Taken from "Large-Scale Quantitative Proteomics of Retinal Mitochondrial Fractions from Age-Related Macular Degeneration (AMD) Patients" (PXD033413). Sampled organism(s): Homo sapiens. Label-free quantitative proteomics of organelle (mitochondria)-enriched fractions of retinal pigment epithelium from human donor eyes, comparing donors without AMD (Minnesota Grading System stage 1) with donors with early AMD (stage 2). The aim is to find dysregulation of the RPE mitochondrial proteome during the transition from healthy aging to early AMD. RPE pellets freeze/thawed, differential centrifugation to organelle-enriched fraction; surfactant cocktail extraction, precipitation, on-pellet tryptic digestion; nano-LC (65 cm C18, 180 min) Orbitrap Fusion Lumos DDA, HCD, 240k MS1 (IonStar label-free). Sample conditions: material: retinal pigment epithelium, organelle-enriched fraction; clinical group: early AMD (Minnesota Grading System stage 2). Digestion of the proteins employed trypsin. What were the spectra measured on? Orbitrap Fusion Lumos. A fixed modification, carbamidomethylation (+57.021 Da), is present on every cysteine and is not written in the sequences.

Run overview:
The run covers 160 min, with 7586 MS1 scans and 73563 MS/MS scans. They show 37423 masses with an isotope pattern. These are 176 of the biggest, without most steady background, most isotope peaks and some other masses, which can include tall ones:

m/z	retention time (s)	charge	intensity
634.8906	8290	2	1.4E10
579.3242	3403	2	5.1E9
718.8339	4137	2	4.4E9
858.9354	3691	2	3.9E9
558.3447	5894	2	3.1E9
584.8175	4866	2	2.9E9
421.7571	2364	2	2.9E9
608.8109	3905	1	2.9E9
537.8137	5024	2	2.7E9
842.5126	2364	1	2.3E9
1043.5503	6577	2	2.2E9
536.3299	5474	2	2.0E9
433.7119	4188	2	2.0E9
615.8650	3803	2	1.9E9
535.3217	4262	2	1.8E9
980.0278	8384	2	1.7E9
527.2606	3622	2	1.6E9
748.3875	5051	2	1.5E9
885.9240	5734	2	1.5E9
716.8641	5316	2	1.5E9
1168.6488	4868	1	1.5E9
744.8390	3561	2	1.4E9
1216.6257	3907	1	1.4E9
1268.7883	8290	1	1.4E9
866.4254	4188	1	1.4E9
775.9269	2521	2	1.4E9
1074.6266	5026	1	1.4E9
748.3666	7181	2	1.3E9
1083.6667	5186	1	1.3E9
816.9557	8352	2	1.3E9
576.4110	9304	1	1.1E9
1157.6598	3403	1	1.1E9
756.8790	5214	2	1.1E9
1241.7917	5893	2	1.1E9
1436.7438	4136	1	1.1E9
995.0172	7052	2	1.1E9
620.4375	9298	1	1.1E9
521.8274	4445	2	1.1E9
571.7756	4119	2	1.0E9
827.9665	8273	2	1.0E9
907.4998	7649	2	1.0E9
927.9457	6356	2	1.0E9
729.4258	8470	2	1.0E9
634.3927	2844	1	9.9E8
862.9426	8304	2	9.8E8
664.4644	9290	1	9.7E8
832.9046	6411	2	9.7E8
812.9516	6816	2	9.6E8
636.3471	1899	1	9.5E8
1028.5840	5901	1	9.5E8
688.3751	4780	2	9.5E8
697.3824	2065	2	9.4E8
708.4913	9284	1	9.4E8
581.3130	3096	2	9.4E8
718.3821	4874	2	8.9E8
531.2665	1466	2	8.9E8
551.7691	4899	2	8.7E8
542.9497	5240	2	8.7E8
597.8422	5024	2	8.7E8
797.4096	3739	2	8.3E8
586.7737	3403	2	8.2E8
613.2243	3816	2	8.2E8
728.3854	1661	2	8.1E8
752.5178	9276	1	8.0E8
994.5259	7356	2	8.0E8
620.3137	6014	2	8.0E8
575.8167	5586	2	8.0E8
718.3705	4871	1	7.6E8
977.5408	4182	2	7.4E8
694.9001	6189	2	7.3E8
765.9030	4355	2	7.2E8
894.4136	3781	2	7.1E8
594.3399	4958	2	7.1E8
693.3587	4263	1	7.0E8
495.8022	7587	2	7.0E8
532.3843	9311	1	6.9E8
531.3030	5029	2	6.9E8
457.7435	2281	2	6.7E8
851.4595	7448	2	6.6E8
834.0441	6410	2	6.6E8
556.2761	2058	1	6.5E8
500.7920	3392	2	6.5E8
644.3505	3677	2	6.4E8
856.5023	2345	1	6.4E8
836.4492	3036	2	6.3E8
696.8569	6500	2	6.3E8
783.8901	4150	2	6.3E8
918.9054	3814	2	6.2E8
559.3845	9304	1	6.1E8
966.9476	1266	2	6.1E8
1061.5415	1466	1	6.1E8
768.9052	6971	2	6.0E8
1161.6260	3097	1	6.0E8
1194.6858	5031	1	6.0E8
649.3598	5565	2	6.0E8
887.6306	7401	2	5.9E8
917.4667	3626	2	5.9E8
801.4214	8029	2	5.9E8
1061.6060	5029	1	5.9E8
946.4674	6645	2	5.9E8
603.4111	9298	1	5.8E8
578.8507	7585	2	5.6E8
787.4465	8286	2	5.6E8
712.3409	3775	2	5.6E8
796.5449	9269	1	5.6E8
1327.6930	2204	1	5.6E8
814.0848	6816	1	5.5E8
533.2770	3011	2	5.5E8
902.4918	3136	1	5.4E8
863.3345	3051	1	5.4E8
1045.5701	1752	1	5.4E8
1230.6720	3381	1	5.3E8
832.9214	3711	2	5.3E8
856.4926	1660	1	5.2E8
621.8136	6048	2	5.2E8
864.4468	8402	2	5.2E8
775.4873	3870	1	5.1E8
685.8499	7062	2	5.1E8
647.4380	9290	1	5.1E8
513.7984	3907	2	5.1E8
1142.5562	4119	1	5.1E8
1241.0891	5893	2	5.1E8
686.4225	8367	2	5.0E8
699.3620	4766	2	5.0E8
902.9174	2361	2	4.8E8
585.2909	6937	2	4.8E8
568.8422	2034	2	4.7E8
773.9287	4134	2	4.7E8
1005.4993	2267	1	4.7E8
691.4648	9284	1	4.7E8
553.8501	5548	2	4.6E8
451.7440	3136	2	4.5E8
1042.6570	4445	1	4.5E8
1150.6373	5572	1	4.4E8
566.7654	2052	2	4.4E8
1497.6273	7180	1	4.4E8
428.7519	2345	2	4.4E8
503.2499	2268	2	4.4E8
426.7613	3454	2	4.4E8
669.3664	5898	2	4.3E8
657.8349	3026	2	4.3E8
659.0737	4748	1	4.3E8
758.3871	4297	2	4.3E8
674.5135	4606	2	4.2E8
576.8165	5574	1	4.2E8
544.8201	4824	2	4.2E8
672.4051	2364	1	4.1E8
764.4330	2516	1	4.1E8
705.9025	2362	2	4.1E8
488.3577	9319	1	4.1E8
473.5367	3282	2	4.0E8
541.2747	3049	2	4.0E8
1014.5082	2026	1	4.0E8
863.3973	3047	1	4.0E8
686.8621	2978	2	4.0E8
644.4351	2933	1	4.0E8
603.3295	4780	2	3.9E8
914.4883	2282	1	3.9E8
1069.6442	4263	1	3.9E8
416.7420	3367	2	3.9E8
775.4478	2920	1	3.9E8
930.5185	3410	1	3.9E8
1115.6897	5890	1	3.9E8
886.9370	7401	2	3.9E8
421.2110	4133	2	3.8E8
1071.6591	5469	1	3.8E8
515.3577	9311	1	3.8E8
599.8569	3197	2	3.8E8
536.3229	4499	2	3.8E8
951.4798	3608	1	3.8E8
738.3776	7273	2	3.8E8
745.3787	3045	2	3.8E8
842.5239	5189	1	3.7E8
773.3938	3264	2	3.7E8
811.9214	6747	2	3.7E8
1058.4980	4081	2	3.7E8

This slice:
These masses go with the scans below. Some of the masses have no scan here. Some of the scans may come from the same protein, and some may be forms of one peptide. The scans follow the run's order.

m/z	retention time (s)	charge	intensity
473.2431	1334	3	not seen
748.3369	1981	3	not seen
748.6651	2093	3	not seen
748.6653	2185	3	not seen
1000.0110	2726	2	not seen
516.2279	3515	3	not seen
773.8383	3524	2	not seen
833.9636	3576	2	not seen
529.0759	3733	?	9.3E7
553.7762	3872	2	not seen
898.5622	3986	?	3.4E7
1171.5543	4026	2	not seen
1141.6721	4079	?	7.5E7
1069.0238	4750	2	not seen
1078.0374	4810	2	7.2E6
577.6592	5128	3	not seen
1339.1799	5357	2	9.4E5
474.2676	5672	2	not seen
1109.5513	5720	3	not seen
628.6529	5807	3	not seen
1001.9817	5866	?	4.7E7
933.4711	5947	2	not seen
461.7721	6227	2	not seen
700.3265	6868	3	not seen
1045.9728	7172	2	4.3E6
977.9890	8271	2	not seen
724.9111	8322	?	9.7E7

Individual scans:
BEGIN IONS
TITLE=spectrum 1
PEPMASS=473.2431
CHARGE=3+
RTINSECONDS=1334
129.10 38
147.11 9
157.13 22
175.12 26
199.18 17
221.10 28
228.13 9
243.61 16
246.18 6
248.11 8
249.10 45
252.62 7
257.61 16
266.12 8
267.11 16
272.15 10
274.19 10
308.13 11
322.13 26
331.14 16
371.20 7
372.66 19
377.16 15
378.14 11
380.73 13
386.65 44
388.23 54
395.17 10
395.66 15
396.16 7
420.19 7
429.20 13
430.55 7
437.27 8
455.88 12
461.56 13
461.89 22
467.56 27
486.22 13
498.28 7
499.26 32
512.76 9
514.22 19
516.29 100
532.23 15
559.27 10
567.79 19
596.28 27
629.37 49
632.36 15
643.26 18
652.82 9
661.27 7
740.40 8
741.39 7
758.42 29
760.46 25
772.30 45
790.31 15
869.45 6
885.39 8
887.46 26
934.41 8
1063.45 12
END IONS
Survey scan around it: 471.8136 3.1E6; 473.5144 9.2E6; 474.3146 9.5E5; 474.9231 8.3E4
Fragment matches: 596.28 y9^2; 175.12 y1; 199.18 a2; 532.23 y8^2; 1063.45 y8; 272.15 y4-H2O^2; 652.82 y10^2; 934.41 y7
Call: LLKEEEDEKER
Certainty: high, 90%
From: Microfibrillar-associated protein 3-like (MFAP3L, O75121)
Likely also present: EHQHEEIQNVR (3+, m/z 473.56): 267.11 b2; 274.19 y2; 388.23 y3; 395.17 b3; 516.29 y4; 629.37 y5; 661.27 b5; 758.42 y6; 790.31 b6; 887.46 y7

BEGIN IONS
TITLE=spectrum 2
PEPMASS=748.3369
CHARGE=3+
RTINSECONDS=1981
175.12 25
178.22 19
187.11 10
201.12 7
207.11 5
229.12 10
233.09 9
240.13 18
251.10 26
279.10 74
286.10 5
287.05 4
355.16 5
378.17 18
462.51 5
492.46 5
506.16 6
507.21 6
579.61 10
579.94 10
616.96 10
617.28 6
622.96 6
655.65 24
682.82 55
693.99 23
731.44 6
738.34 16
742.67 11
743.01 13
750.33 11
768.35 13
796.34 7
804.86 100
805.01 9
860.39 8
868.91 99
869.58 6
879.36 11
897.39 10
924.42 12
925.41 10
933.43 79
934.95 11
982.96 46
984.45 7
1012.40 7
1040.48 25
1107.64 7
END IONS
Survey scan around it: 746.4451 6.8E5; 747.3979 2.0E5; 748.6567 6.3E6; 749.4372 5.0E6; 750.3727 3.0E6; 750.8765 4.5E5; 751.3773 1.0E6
Fragment matches: 804.86 y13^2; 868.91 y14^2; 933.43 y15^2; 279.10 b2; 682.82 y11^2; 982.96 y16^2; 251.10 a2; 175.12 y1; 1040.48 y17^2; 655.65 y16^3; 693.99 y17^3; 378.17 b3; 738.34 b12^2; 768.35 y6; 924.42 y15-H2O^2; 750.33 b6; 879.36 b7; 742.67 parent-NH3^3; 229.12 internal VE; 897.39 y7; 860.39 y14-NH3^2; 1012.40 y8; 796.34 y13-NH3^2; 201.12 internal VE-CO; 507.21 b4
Call: YDVEKDEPVRDENGYCVR
Certainty: very high, 99%
From: Long-chain fatty acid transport protein 2 (SLC27A2, O14975)

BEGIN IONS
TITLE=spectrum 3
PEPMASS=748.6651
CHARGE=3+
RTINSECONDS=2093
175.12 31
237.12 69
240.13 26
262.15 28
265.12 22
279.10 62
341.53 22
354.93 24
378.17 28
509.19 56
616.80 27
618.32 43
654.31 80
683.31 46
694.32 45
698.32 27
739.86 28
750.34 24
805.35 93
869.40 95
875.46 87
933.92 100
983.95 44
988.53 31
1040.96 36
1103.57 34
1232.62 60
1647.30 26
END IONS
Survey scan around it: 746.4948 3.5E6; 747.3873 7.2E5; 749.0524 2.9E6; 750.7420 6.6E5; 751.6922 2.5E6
Relative to scan 2, this peptide measures about 0.98 Da heavier. Recurring here: that scan's b2, b3, b6 and y1. Moved by the same mass, divided by the ion's charge: scan 2's y11^2 to 683.31, y13^2 to 805.35, y14^2 to 869.40, y15^2 to 933.92, y17^2 to 1040.96.
Fragment matches: 933.92 y15^2; 869.40 y14^2; 805.35 y13^2; 654.31 y5; 279.10 b2; 683.31 y11^2; 694.32 y17^3; 1040.96 y17^2; 175.12 y1; 378.17 b3; 750.34 b6
Call: YDVEKDEPVRDEN(+0.98)GYCVR
Certainty: high, 90%
From: Long-chain fatty acid transport protein 2 (SLC27A2, O14975)

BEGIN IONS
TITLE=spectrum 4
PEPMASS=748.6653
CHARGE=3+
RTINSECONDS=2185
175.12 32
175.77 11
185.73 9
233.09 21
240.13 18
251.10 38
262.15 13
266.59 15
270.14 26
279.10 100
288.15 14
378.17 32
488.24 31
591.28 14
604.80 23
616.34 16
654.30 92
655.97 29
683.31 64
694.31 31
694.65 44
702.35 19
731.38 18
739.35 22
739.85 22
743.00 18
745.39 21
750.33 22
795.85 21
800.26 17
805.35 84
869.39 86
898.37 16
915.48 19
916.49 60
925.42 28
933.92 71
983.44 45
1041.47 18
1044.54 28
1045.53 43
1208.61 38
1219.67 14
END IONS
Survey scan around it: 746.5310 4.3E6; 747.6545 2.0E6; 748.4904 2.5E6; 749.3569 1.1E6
Same precursor as scan 3, but 2 min later. The peaks in common include that scan's b6, y1, y5, y11^2, y13^2, y14^2, y15^2 and y17^3.
Fragment matches: 279.10 b2; 654.30 y5; 869.39 y14^2; 805.35 y13^2; 933.92 y15^2; 683.31 y11^2; 983.44 y16^2; 694.65 y17^3 M+1; 251.10 a2; 378.17 b3; 175.12 y1; 694.31 y17^3; 655.97 y16^3; 750.33 b6; 795.85 b13^2; 743.00 parent-NH3^3; 898.37 y7
Call: YDVEKDEPVRDEN(+0.98)GYCVR
Certainty: very high, 98%
From: Long-chain fatty acid transport protein 2 (SLC27A2, O14975)

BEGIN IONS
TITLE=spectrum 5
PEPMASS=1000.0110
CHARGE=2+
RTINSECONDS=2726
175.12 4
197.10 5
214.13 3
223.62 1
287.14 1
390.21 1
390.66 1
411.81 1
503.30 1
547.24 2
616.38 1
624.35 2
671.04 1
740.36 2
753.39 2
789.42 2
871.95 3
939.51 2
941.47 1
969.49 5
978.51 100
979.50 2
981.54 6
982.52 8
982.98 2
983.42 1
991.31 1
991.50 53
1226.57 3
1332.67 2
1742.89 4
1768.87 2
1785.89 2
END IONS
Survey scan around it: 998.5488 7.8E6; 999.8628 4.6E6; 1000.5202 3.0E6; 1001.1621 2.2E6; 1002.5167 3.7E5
Fragment matches: 991.50 parent-NH3^2; 197.10 b2-NH3; 175.12 y1; 214.13 b2; 753.39 b7; 740.36 b13-NH3^2; 1768.87 y16-NH3; 1785.89 y16; 624.35 b6; 390.21 y4; 616.38 y6; 503.30 y5
Call: GRPLAEESEQ(+0.98)ERLLGGTR
Certainty: high, 90%
From: Solute carrier family 35 member F6 (SLC35F6, Q8N357)

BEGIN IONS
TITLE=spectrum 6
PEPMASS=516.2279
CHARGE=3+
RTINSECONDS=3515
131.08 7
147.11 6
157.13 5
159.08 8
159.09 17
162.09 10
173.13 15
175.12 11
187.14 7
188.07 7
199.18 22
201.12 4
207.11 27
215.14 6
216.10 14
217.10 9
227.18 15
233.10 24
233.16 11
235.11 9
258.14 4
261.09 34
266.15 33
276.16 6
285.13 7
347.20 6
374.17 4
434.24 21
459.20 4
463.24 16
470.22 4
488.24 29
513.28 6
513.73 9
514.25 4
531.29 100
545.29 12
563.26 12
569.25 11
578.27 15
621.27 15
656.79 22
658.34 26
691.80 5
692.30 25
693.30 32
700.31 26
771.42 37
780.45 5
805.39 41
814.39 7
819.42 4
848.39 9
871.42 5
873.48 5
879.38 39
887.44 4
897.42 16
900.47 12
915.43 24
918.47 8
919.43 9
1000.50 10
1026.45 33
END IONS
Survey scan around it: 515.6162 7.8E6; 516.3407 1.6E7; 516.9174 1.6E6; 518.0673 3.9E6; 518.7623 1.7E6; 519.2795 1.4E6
Fragment matches: 879.38 y6; 1026.45 y7; 693.30 y5; 207.11 a2; 700.31 y11^2; 656.79 y10^2; 159.09 immonium W; 463.24 y3; 578.27 y4; 621.27 y9^2; 569.25 y8-NH3^2; 513.73 y7^2; 217.10 b2-H2O; 235.11 b2; 147.11 y1; 691.80 y11-NH3^2; 374.17 internal SASQ
Call: FSASQFWDDCRK
Certainty: very high, 99%
From: Long-chain fatty acid transport protein 2 (SLC27A2, O14975)
Likely also present: FLFHPGDTVPSTAR (3+, m/z 515.60): 175.12 y1; 347.20 y3; 434.24 y4; 531.29 y5; 545.29 b4; 814.39 b7; 915.43 b8; 1000.50 y10

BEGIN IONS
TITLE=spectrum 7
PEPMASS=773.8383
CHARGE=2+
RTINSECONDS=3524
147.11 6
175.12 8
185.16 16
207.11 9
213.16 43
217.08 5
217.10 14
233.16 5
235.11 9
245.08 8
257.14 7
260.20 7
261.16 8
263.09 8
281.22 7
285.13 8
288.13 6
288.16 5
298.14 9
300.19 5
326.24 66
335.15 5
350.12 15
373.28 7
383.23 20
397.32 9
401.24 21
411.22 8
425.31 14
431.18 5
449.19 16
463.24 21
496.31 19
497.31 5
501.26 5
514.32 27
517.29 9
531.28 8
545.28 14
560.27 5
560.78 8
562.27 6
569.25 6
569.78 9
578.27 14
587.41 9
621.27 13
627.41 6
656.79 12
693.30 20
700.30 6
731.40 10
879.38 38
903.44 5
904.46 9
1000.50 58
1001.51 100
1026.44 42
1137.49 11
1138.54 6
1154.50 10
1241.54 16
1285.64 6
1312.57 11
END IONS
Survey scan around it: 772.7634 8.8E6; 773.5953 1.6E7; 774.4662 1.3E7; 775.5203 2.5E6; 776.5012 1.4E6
Same neutral mass as scan 6, in a different charge state and at about the same time. Shared peaks include scan 6's y3, y4, y5, y6, y7, y9^2, y10^2 and y11^2.
Fragment matches: 1026.44 y7; 879.38 y6; 463.24 y3; 693.30 y5; 1241.54 y9; 578.27 y4; 217.10 b2-H2O; 621.27 y9^2; 656.79 y10^2; 1137.49 y8-NH3; 1312.57 y10; 1154.50 y8; 207.11 a2; 235.11 b2; 147.11 y1; 700.30 y11^2; 288.13 b3-H2O
Call: FSASQFWDDCRK
Certainty: very high, 99%
From: Long-chain fatty acid transport protein 2 (SLC27A2, O14975)

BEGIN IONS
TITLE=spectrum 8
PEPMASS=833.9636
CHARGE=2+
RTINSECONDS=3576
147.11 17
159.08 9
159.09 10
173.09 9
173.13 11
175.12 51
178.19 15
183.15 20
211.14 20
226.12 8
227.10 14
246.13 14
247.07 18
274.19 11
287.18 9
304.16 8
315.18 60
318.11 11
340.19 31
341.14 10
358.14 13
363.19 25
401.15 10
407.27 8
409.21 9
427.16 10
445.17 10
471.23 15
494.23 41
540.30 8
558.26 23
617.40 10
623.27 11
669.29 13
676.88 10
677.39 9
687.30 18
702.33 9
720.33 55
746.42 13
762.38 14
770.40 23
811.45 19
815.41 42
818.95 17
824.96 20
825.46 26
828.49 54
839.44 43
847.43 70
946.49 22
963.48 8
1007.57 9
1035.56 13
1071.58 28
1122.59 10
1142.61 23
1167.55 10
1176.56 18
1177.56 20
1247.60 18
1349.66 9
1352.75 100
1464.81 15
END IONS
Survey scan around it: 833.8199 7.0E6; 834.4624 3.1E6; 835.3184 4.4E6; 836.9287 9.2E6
Fragment matches: 1352.75 y14; 315.18 b3; 828.49 y8; 175.12 y1; 839.44 b9; 1071.58 y11; 825.46 parent-H2O^2 M+1; 1142.61 y12; 824.96 parent-H2O^2; 746.42 y15-NH3^2; 1035.56 b11; 341.14 internal GGEP; 1122.59 b12; 676.88 y14^2; 287.18 a3; 159.08 b2
Call: SARPLAGGEPVSLGSLR
Certainty: very high, 99%
From: Glutathione peroxidase 1 (GPX1, P07203)

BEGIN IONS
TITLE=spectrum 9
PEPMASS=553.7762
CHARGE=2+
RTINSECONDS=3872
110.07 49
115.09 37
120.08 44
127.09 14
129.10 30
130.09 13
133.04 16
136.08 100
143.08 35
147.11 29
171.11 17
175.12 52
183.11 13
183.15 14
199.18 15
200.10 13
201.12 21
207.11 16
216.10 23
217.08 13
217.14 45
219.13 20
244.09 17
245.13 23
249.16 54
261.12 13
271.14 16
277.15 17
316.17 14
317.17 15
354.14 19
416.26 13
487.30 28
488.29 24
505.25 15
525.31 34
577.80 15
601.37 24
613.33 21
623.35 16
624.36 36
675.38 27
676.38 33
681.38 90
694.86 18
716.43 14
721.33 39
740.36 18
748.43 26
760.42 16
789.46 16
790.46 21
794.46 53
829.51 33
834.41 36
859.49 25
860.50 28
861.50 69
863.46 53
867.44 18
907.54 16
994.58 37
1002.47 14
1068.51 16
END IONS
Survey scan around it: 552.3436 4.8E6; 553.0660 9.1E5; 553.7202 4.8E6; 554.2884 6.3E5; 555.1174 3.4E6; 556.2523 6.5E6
Fragment matches: 863.46 y7; 175.12 y1; 120.08 immonium F; 748.43 y6; 488.29 y4; 601.37 y5; 216.10 a2; 244.09 b2
Call: NEDFIEIAR
Certainty: high, 90%
From: Synaptojanin-1 (SYNJ1, O43426)
Likely also present: AAQYACSLLGHALQR (3+, m/z 553.62): 143.08 b2; 271.14 b3; 416.26 y3; 487.30 y4; 624.36 y5; 681.38 y6; 794.46 y7; 907.54 y8; 994.58 y9

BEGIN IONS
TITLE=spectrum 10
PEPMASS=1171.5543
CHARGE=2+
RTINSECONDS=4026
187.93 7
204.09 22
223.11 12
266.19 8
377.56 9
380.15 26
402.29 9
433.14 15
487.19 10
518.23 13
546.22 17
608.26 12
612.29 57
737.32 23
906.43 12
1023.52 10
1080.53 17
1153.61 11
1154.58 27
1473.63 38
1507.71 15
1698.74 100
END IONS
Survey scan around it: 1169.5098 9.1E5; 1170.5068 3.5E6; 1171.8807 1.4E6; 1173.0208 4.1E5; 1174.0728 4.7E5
Fragment matches: 612.29 y5; 380.15 b3; 1080.53 y10; 1507.71 y14; 608.26 b5; 223.11 a2; 906.43 b8; 1023.52 y9
Call: SYEIDVQAQDLGPNSIPAHCK
Certainty: high, 90%
From: Protocadherin-18 (PCDH18, Q9HCL0)
Likely also present: DGMELVPQPEDSTAICQCHR (2+, m/z 1172.01): 433.14 b4; 546.22 b5; 1473.63 y12; 1698.74 y14

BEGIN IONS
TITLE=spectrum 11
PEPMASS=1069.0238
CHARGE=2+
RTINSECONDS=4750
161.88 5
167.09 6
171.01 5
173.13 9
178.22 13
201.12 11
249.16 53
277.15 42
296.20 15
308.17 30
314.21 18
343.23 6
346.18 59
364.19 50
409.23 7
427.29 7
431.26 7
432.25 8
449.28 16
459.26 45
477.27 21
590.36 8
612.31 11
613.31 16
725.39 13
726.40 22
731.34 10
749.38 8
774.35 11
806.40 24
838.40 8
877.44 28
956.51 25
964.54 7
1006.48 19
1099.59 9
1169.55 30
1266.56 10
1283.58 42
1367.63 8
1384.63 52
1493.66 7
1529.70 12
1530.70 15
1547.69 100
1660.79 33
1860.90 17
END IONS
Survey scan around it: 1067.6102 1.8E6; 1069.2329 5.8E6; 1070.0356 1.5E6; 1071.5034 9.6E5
Fragment matches: 1547.69 y13; 346.18 b3-H2O; 249.16 a2; 1384.63 y12; 364.19 b3; 459.26 b4-H2O; 277.15 b2; 1283.58 y11; 1660.79 y14; 1169.55 y10; 877.44 y8; 806.40 y7; 477.27 b4; 1006.48 y9; 314.21 internal ISL; 1860.90 y16; 449.28 a4; 296.20 internal ISL-H2O; 1530.70 y13-H2O M+1; 1529.70 y13-H2O; 201.12 internal IS; 774.35 y13^2; 1266.56 y11-NH3; 173.13 internal IS-CO; 749.38 y6; 1367.63 y12-NH3; 590.36 b5; 427.29 internal ISLI
Call: YISLIYTNYEAGKD(-18.01)DYVK
Certainty: low, 40%
Other possibilities: YISLIYTNYEAGKDD(-18.01)YVK (low, 40%)
Same sequence; the site is what is uncertain.
From: Glutathione S-transferase P (GSTP1, P09211), if the peptide is right

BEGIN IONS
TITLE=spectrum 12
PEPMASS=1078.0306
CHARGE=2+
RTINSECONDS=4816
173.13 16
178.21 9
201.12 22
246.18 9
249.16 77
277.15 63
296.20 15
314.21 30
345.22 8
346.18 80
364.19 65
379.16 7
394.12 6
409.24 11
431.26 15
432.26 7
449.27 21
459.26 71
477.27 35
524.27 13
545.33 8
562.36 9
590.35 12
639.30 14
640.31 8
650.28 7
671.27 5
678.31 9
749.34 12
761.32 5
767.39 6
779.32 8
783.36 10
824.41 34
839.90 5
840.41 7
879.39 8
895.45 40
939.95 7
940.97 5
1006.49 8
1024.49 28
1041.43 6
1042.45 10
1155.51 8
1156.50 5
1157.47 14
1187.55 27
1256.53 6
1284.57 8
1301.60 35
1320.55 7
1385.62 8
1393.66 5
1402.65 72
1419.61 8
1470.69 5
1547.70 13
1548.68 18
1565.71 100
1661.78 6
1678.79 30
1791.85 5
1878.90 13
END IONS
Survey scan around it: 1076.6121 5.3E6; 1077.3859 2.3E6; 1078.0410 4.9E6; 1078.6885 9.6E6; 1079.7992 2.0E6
Fragment matches: 1565.71 y13; 346.18 b3-H2O; 249.16 a2; 1402.65 y12; 459.26 b4-H2O; 364.19 b3; 277.15 b2; 895.45 y8; 1301.60 y11; 477.27 b4; 824.41 y7; 314.21 internal ISL; 1678.79 y14; 1024.49 y9; 1187.55 y10; 201.12 internal IS; 449.27 a4; 1548.68 y13-NH3; 173.13 internal IS-CO; 296.20 internal ISL-H2O; 639.30 y5; 1547.70 y13-H2O; 524.27 y4; 1878.90 y16; 590.35 b5; 409.24 y3; 783.36 y13^2; 246.18 y2; 562.36 a5; 1284.57 y11-NH3; 1385.62 y12-NH3; 1006.49 y9-H2O; 939.95 y16^2; 840.41 y14^2 M+1; 379.16 internal YTN; 1661.78 y14-NH3; 394.12 internal DDY; 767.39 y6; 839.90 y14^2
Call: YISLIYTNYEAGKDDYVK
Certainty: very high, 99%
From: Glutathione S-transferase P (GSTP1, P09211)

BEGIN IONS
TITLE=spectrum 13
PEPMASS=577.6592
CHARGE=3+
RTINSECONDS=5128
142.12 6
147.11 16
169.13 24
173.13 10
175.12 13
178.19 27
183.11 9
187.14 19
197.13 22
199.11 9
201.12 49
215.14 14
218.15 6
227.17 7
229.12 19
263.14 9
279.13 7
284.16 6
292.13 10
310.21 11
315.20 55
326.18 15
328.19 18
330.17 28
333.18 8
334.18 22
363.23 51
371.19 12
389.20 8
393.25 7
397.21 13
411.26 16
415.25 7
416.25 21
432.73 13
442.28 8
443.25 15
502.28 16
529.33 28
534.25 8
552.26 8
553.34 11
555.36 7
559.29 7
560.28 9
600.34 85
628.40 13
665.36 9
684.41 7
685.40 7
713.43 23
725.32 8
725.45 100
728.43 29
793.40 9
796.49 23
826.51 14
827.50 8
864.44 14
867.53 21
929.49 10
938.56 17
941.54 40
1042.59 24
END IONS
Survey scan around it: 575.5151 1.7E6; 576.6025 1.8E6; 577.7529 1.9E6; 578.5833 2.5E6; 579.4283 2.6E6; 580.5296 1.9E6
Fragment matches: 725.45 y7; 315.20 y3; 363.23 y7^2; 201.12 b2; 529.33 y5; 169.13 internal PV-CO; 796.49 y8; 197.13 internal PV; 867.53 y9; 416.25 y4; 187.14 internal TL-CO; 938.56 y10; 147.11 y1; 502.28 b5; 411.26 internal PVLT; 864.44 b8; 215.14 internal TL; 628.40 y6; 371.19 b4-H2O; 310.21 internal PVL; 173.13 a2; 292.13 internal YQ; 183.11 b2-H2O; 793.40 b7; 665.36 b6; 199.11 internal TP; 389.20 b4; 218.15 y2
Call: ISSTLYQAAAPVLTPAK
Certainty: very high, 99%
From: Dolichyl-diphosphooligosaccharide--protein glycosyltransferase subunit KCP2 (KRTCAP2, Q8N6L1)

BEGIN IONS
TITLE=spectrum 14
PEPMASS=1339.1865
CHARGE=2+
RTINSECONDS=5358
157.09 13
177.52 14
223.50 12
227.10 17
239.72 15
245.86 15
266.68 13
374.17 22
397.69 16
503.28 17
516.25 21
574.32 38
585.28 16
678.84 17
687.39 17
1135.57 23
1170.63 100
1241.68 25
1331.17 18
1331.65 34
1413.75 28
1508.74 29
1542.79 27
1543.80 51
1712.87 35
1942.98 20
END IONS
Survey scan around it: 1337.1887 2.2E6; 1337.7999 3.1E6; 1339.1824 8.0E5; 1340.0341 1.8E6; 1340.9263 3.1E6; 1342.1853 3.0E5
Fragment matches: 1170.63 y11; 574.32 y5; 1712.87 y17; 1413.75 y14; 1542.79 y15; 1241.68 y12; 1135.57 b11; 374.17 internal PEF; 227.10 internal PE; 503.28 y4; 687.39 y6
Call: YKPEFAASAGIEATAPETGVIAQEVK
Certainty: high, 90%
From: Myelin regulatory factor (MYRF, Q9Y2G1)

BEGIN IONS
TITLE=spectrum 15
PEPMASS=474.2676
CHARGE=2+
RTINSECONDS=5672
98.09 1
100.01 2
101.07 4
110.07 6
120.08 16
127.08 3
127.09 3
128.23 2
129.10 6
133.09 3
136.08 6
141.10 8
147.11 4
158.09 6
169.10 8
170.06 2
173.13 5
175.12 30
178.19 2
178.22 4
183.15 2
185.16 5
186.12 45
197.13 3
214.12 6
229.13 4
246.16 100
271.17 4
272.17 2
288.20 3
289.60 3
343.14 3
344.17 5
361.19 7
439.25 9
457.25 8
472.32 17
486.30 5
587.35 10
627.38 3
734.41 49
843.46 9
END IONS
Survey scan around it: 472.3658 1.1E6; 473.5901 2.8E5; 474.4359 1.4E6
Fragment matches: 734.41 y6; 186.12 a2; 175.12 y1; 120.08 immonium F; 587.35 y5; 361.19 b3; 214.12 b2; 158.09 y1-NH3; 271.17 y2-NH3; 288.20 y2
Call: VNFEAVLR
Certainty: high, 90%
From: Transmembrane and coiled-coil domain-containing protein 3 (TMCO3, Q6UWJ1)

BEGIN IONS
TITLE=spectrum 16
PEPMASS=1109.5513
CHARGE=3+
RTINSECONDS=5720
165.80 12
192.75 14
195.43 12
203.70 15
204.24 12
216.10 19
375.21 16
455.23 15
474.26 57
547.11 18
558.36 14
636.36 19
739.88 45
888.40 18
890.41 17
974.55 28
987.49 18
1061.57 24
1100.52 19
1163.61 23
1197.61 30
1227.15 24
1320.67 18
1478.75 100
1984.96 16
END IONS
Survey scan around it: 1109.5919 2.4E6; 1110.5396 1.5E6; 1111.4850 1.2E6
Fragment matches: 1478.75 y15; 739.88 y15^2; 1197.61 y12; 216.10 b2; 987.49 y10; 888.40 y9; 1320.67 y27^2
Call: SQDGGELTSPALGLASHQVPPSPLVSANGPGEEK
Certainty: low, 60%
From: Homer protein homolog 3 (HOMER3, Q9NSC5), if the peptide is right

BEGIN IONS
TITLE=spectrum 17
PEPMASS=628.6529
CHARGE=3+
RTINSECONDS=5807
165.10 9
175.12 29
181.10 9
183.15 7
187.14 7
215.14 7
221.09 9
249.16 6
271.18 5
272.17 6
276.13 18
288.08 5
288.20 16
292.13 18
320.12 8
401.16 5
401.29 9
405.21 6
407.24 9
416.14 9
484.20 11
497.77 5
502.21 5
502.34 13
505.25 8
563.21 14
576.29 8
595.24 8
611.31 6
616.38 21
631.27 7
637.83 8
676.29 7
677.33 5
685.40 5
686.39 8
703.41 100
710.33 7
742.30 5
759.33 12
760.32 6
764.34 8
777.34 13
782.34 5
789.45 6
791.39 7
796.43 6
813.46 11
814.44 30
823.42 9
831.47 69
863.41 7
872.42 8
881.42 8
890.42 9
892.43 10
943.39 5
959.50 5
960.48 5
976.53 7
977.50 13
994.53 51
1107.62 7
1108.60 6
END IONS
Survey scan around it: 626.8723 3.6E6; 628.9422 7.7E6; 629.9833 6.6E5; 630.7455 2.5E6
Fragment matches: 703.41 y6; 831.47 y7; 994.53 y8; 814.44 y7-NH3; 175.12 y1; 616.38 y5; 292.13 internal YQ; 276.13 b2; 288.20 y2; 563.21 b5; 502.34 y4; 977.50 y8-NH3; 777.34 b7; 759.33 b7-H2O; 813.46 y7-H2O; 890.42 b8; 416.14 internal QDGD; 407.24 y7-H2O^2; 401.29 y3; 872.42 b8-H2O; 676.29 b6; 215.14 internal LT; 1107.62 y9; 976.53 y8-H2O; 187.14 internal LT-CO; 405.21 internal LYQ; 685.40 y6-H2O; 401.16 internal DGDL; 497.77 y8^2; 288.08 internal DGD; 271.18 y2-NH3
Call: FQDGDLTLYQSNTILR
Certainty: very high, 99%
From: Glutathione S-transferase P (GSTP1, P09211)
Likely also present: HIEWESVLTNTAGCLR (3+, m/z 629.31): 505.25 y4; 576.29 y5; 782.34 b6; 791.39 y7; 881.42 b7; 892.43 y8

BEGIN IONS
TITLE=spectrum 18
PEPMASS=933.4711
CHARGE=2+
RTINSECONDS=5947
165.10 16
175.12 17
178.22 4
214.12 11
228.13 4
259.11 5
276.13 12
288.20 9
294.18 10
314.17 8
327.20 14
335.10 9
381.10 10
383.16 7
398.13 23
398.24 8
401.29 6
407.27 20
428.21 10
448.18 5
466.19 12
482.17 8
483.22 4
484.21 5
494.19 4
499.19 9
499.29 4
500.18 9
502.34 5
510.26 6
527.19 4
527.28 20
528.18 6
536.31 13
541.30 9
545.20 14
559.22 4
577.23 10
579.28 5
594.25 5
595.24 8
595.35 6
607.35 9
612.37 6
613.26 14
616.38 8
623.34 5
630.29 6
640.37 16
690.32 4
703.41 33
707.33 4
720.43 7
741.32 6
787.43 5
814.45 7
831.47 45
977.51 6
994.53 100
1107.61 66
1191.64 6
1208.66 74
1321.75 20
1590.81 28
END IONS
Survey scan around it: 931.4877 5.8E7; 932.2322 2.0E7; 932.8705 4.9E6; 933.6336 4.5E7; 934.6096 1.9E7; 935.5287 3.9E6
Relative to scan 17, this peptide measures about 18.01 Da lighter. Shared peaks include scan 17's y2, y3, y4, y5, y6, y7, y8 and y9. Moved by the same mass: scan 17's b5 to 545.20.
Fragment matches: 994.53 y8; 1208.66 y10; 1107.61 y9; 831.47 y7; 703.41 y6; 1590.81 y14; 398.13 internal QDGD(-18.01); 1321.75 y11; 175.12 y1; 545.20 b5; 276.13 b2; 288.20 y2; 616.38 y5; 383.16 internal DGD(-18.01)L; 814.45 y7-NH3; 401.29 y3; 977.51 y8-NH3; 528.18 b5-NH3; 741.32 b7-H2O; 1191.64 y10-NH3; 259.11 b2-NH3; 448.18 b4; 502.34 y4; 527.19 b5-H2O
Call: FQDGD(-18.01)LTLYQSNTILR
Certainty: moderate, 80%
Other possibilities: FQD(-18.01)GDLTLYQSNTILR (very low, 10%)
Same sequence; the site is what is uncertain.
From: Glutathione S-transferase P (GSTP1, P09211)

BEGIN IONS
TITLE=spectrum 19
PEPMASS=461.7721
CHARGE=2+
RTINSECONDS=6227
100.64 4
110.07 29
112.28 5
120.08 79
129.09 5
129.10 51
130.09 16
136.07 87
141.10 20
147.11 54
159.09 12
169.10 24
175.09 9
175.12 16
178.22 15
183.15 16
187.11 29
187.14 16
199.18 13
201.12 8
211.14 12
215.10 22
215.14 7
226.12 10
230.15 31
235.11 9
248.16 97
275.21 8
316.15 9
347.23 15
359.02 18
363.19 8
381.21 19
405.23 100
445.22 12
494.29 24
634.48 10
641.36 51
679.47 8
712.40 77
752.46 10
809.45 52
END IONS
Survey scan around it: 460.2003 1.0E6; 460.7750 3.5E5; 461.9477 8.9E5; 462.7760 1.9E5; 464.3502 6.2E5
Fragment matches: 405.23 y7^2; 120.08 immonium F; 712.40 y6; 147.11 y1; 809.45 y7; 129.10 y1-H2O; 641.36 y5; 169.10 internal PA; 494.29 y4; 141.10 internal PA-CO; 381.21 y3; 183.15 a2; 130.09 y1-NH3; 211.14 b2; 235.11 internal SF; 201.12 internal LS
Call: LPAFLSFK
Certainty: very high, 99%
From: Anoctamin-8 (ANO8, Q9HCE9)

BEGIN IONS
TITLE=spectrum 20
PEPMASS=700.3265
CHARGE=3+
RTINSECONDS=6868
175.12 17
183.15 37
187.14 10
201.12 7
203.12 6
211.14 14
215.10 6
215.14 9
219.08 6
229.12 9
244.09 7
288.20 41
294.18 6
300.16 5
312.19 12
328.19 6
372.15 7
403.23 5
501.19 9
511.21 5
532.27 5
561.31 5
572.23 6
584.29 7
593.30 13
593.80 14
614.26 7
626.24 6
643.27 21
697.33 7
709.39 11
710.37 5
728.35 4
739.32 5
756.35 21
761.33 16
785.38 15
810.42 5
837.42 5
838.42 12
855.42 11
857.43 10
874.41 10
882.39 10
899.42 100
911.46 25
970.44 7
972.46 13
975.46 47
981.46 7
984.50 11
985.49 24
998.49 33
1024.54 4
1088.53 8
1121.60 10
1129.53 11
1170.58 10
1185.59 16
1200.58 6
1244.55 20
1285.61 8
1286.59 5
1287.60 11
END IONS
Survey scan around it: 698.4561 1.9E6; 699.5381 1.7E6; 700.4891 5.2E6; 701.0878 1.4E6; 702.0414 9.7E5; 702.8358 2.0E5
Fragment matches: 899.42 y8; 288.20 y2; 998.49 y9; 756.35 b7; 643.27 b6; 1244.55 y11; 175.12 y1; 785.38 y7; 1129.53 y10; 855.42 b8; 882.39 y8-NH3; 501.19 b4; 229.12 internal VE; 970.44 b9; 981.46 y9-NH3; 201.12 internal VE-CO; 372.15 b3; 614.26 y11-NH3^2; 244.09 b2; 626.24 b6-NH3; 572.23 b5; 215.10 internal VD; 328.19 internal LVD; 403.23 y3; 532.27 y4; 728.35 a7
Call: DQQEAALVDMVND(-18.01)GVEDLR
Certainty: high, 85%
From: Glutathione S-transferase P (GSTP1, P09211)

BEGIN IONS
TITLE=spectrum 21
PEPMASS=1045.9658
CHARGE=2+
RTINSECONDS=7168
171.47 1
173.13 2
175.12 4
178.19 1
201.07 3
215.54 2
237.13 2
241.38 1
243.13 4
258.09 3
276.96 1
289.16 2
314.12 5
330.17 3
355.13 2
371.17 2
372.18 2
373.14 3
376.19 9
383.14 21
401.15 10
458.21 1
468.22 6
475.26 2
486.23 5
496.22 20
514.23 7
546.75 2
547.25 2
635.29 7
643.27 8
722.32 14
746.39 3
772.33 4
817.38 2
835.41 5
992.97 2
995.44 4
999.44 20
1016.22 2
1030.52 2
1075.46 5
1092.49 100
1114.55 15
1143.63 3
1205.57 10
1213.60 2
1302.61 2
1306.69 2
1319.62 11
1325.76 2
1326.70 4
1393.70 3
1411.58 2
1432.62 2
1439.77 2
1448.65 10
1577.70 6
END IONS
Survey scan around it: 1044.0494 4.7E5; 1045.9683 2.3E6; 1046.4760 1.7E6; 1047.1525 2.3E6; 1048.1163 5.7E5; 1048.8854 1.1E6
Fragment matches: 1092.49 y9; 383.14 b4-H2O; 496.22 b5-H2O; 999.44 b9; 722.32 y6; 1319.62 y11; 401.15 b4; 1448.65 y12; 1205.57 y10; 376.19 y3; 643.27 b6; 635.29 y5; 514.23 b5; 1577.70 y13; 314.12 b3; 835.41 y7; 1075.46 y9-NH3; 995.44 y8; 243.13 internal LE; 175.12 y1; 258.09 internal PC; 330.17 internal SLE; 372.18 internal LEE; 547.25 y9^2 M+1; 371.17 internal LPC; 289.16 y2; 475.26 y4; 546.75 y9^2; 458.21 internal PCIS
Call: (-17.03)-QAMSLEENLPCISCVSNR
Certainty: very high, 99%
From: Plexin-B2 (PLXNB2, O15031)

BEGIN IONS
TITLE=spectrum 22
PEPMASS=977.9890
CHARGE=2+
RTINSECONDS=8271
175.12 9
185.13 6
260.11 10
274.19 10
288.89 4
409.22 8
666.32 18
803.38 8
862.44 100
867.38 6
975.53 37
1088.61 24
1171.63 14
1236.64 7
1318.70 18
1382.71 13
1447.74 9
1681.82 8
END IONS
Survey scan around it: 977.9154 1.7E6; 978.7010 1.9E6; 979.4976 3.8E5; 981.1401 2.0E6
Fragment matches: 862.44 y8; 975.53 y9; 1088.61 y10; 666.32 y6; 1382.71 y12; 260.11 internal MQ; 175.12 y1; 803.38 b7-CH4SO; 409.22 y3; 867.38 b7; 185.13 b2
Call: LAMQEFM(+15.99)ILPVGAESFR
Certainty: very high, 98%
From: Gamma-enolase (ENO2, P09104)

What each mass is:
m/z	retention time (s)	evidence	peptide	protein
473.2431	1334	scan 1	LLKEEEDEKER	MFAP3L
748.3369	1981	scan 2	YDVEKDEPVRDENGYCVR	SLC27A2
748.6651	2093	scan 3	YDVEKDEPVRDEN(+0.98)GYCVR	SLC27A2
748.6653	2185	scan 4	YDVEKDEPVRDEN(+0.98)GYCVR	SLC27A2
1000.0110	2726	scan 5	GRPLAEESEQ(+0.98)ERLLGGTR	SLC35F6
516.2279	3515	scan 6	FSASQFWDDCRK	SLC27A2
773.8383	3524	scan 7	FSASQFWDDCRK	SLC27A2
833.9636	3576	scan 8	SARPLAGGEPVSLGSLR	GPX1
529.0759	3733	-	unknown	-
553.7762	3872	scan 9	NEDFIEIAR	SYNJ1
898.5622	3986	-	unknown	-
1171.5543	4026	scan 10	SYEIDVQAQDLGPNSIPAHCK	PCDH18
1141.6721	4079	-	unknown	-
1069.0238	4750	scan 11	YISLIYTNYEAGKD(-18.01)DYVK (only a guess)	GSTP1, if the peptide is right
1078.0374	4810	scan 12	YISLIYTNYEAGKDDYVK	GSTP1
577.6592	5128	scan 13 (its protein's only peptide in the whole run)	ISSTLYQAAAPVLTPAK	KRTCAP2 (rests on one peptide)
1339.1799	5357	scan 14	YKPEFAASAGIEATAPETGVIAQEVK	MYRF
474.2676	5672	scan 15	VNFEAVLR	TMCO3
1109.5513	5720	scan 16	SQDGGELTSPALGLASHQVPPSPLVSANGPGEEK (uncertain)	HOMER3, if the peptide is right
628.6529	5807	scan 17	FQDGDLTLYQSNTILR	GSTP1
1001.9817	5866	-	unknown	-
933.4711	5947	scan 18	FQDGD(-18.01)LTLYQSNTILR (site uncertain)	GSTP1
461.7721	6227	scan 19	LPAFLSFK	ANO8
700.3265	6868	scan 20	DQQEAALVDMVND(-18.01)GVEDLR	GSTP1
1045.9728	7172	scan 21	(-17.03)-QAMSLEENLPCISCVSNR	PLXNB2
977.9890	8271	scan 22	LAMQEFM(+15.99)ILPVGAESFR	ENO2
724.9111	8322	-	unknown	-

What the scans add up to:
- Scans 2, 3, 4, 6 and 7: 2 peptides of Long-chain fatty acid transport protein 2 (SLC27A2, O14975). These scans cover residues 292-303 and 399-416 of its 620 residues.
- Scans 12, 17, 18 and 20: 3 peptides of Glutathione S-transferase P (GSTP1, P09211). These scans cover residues 56-71, 83-101 and 104-121 of its 210 residues. Scan 11 may belong here too.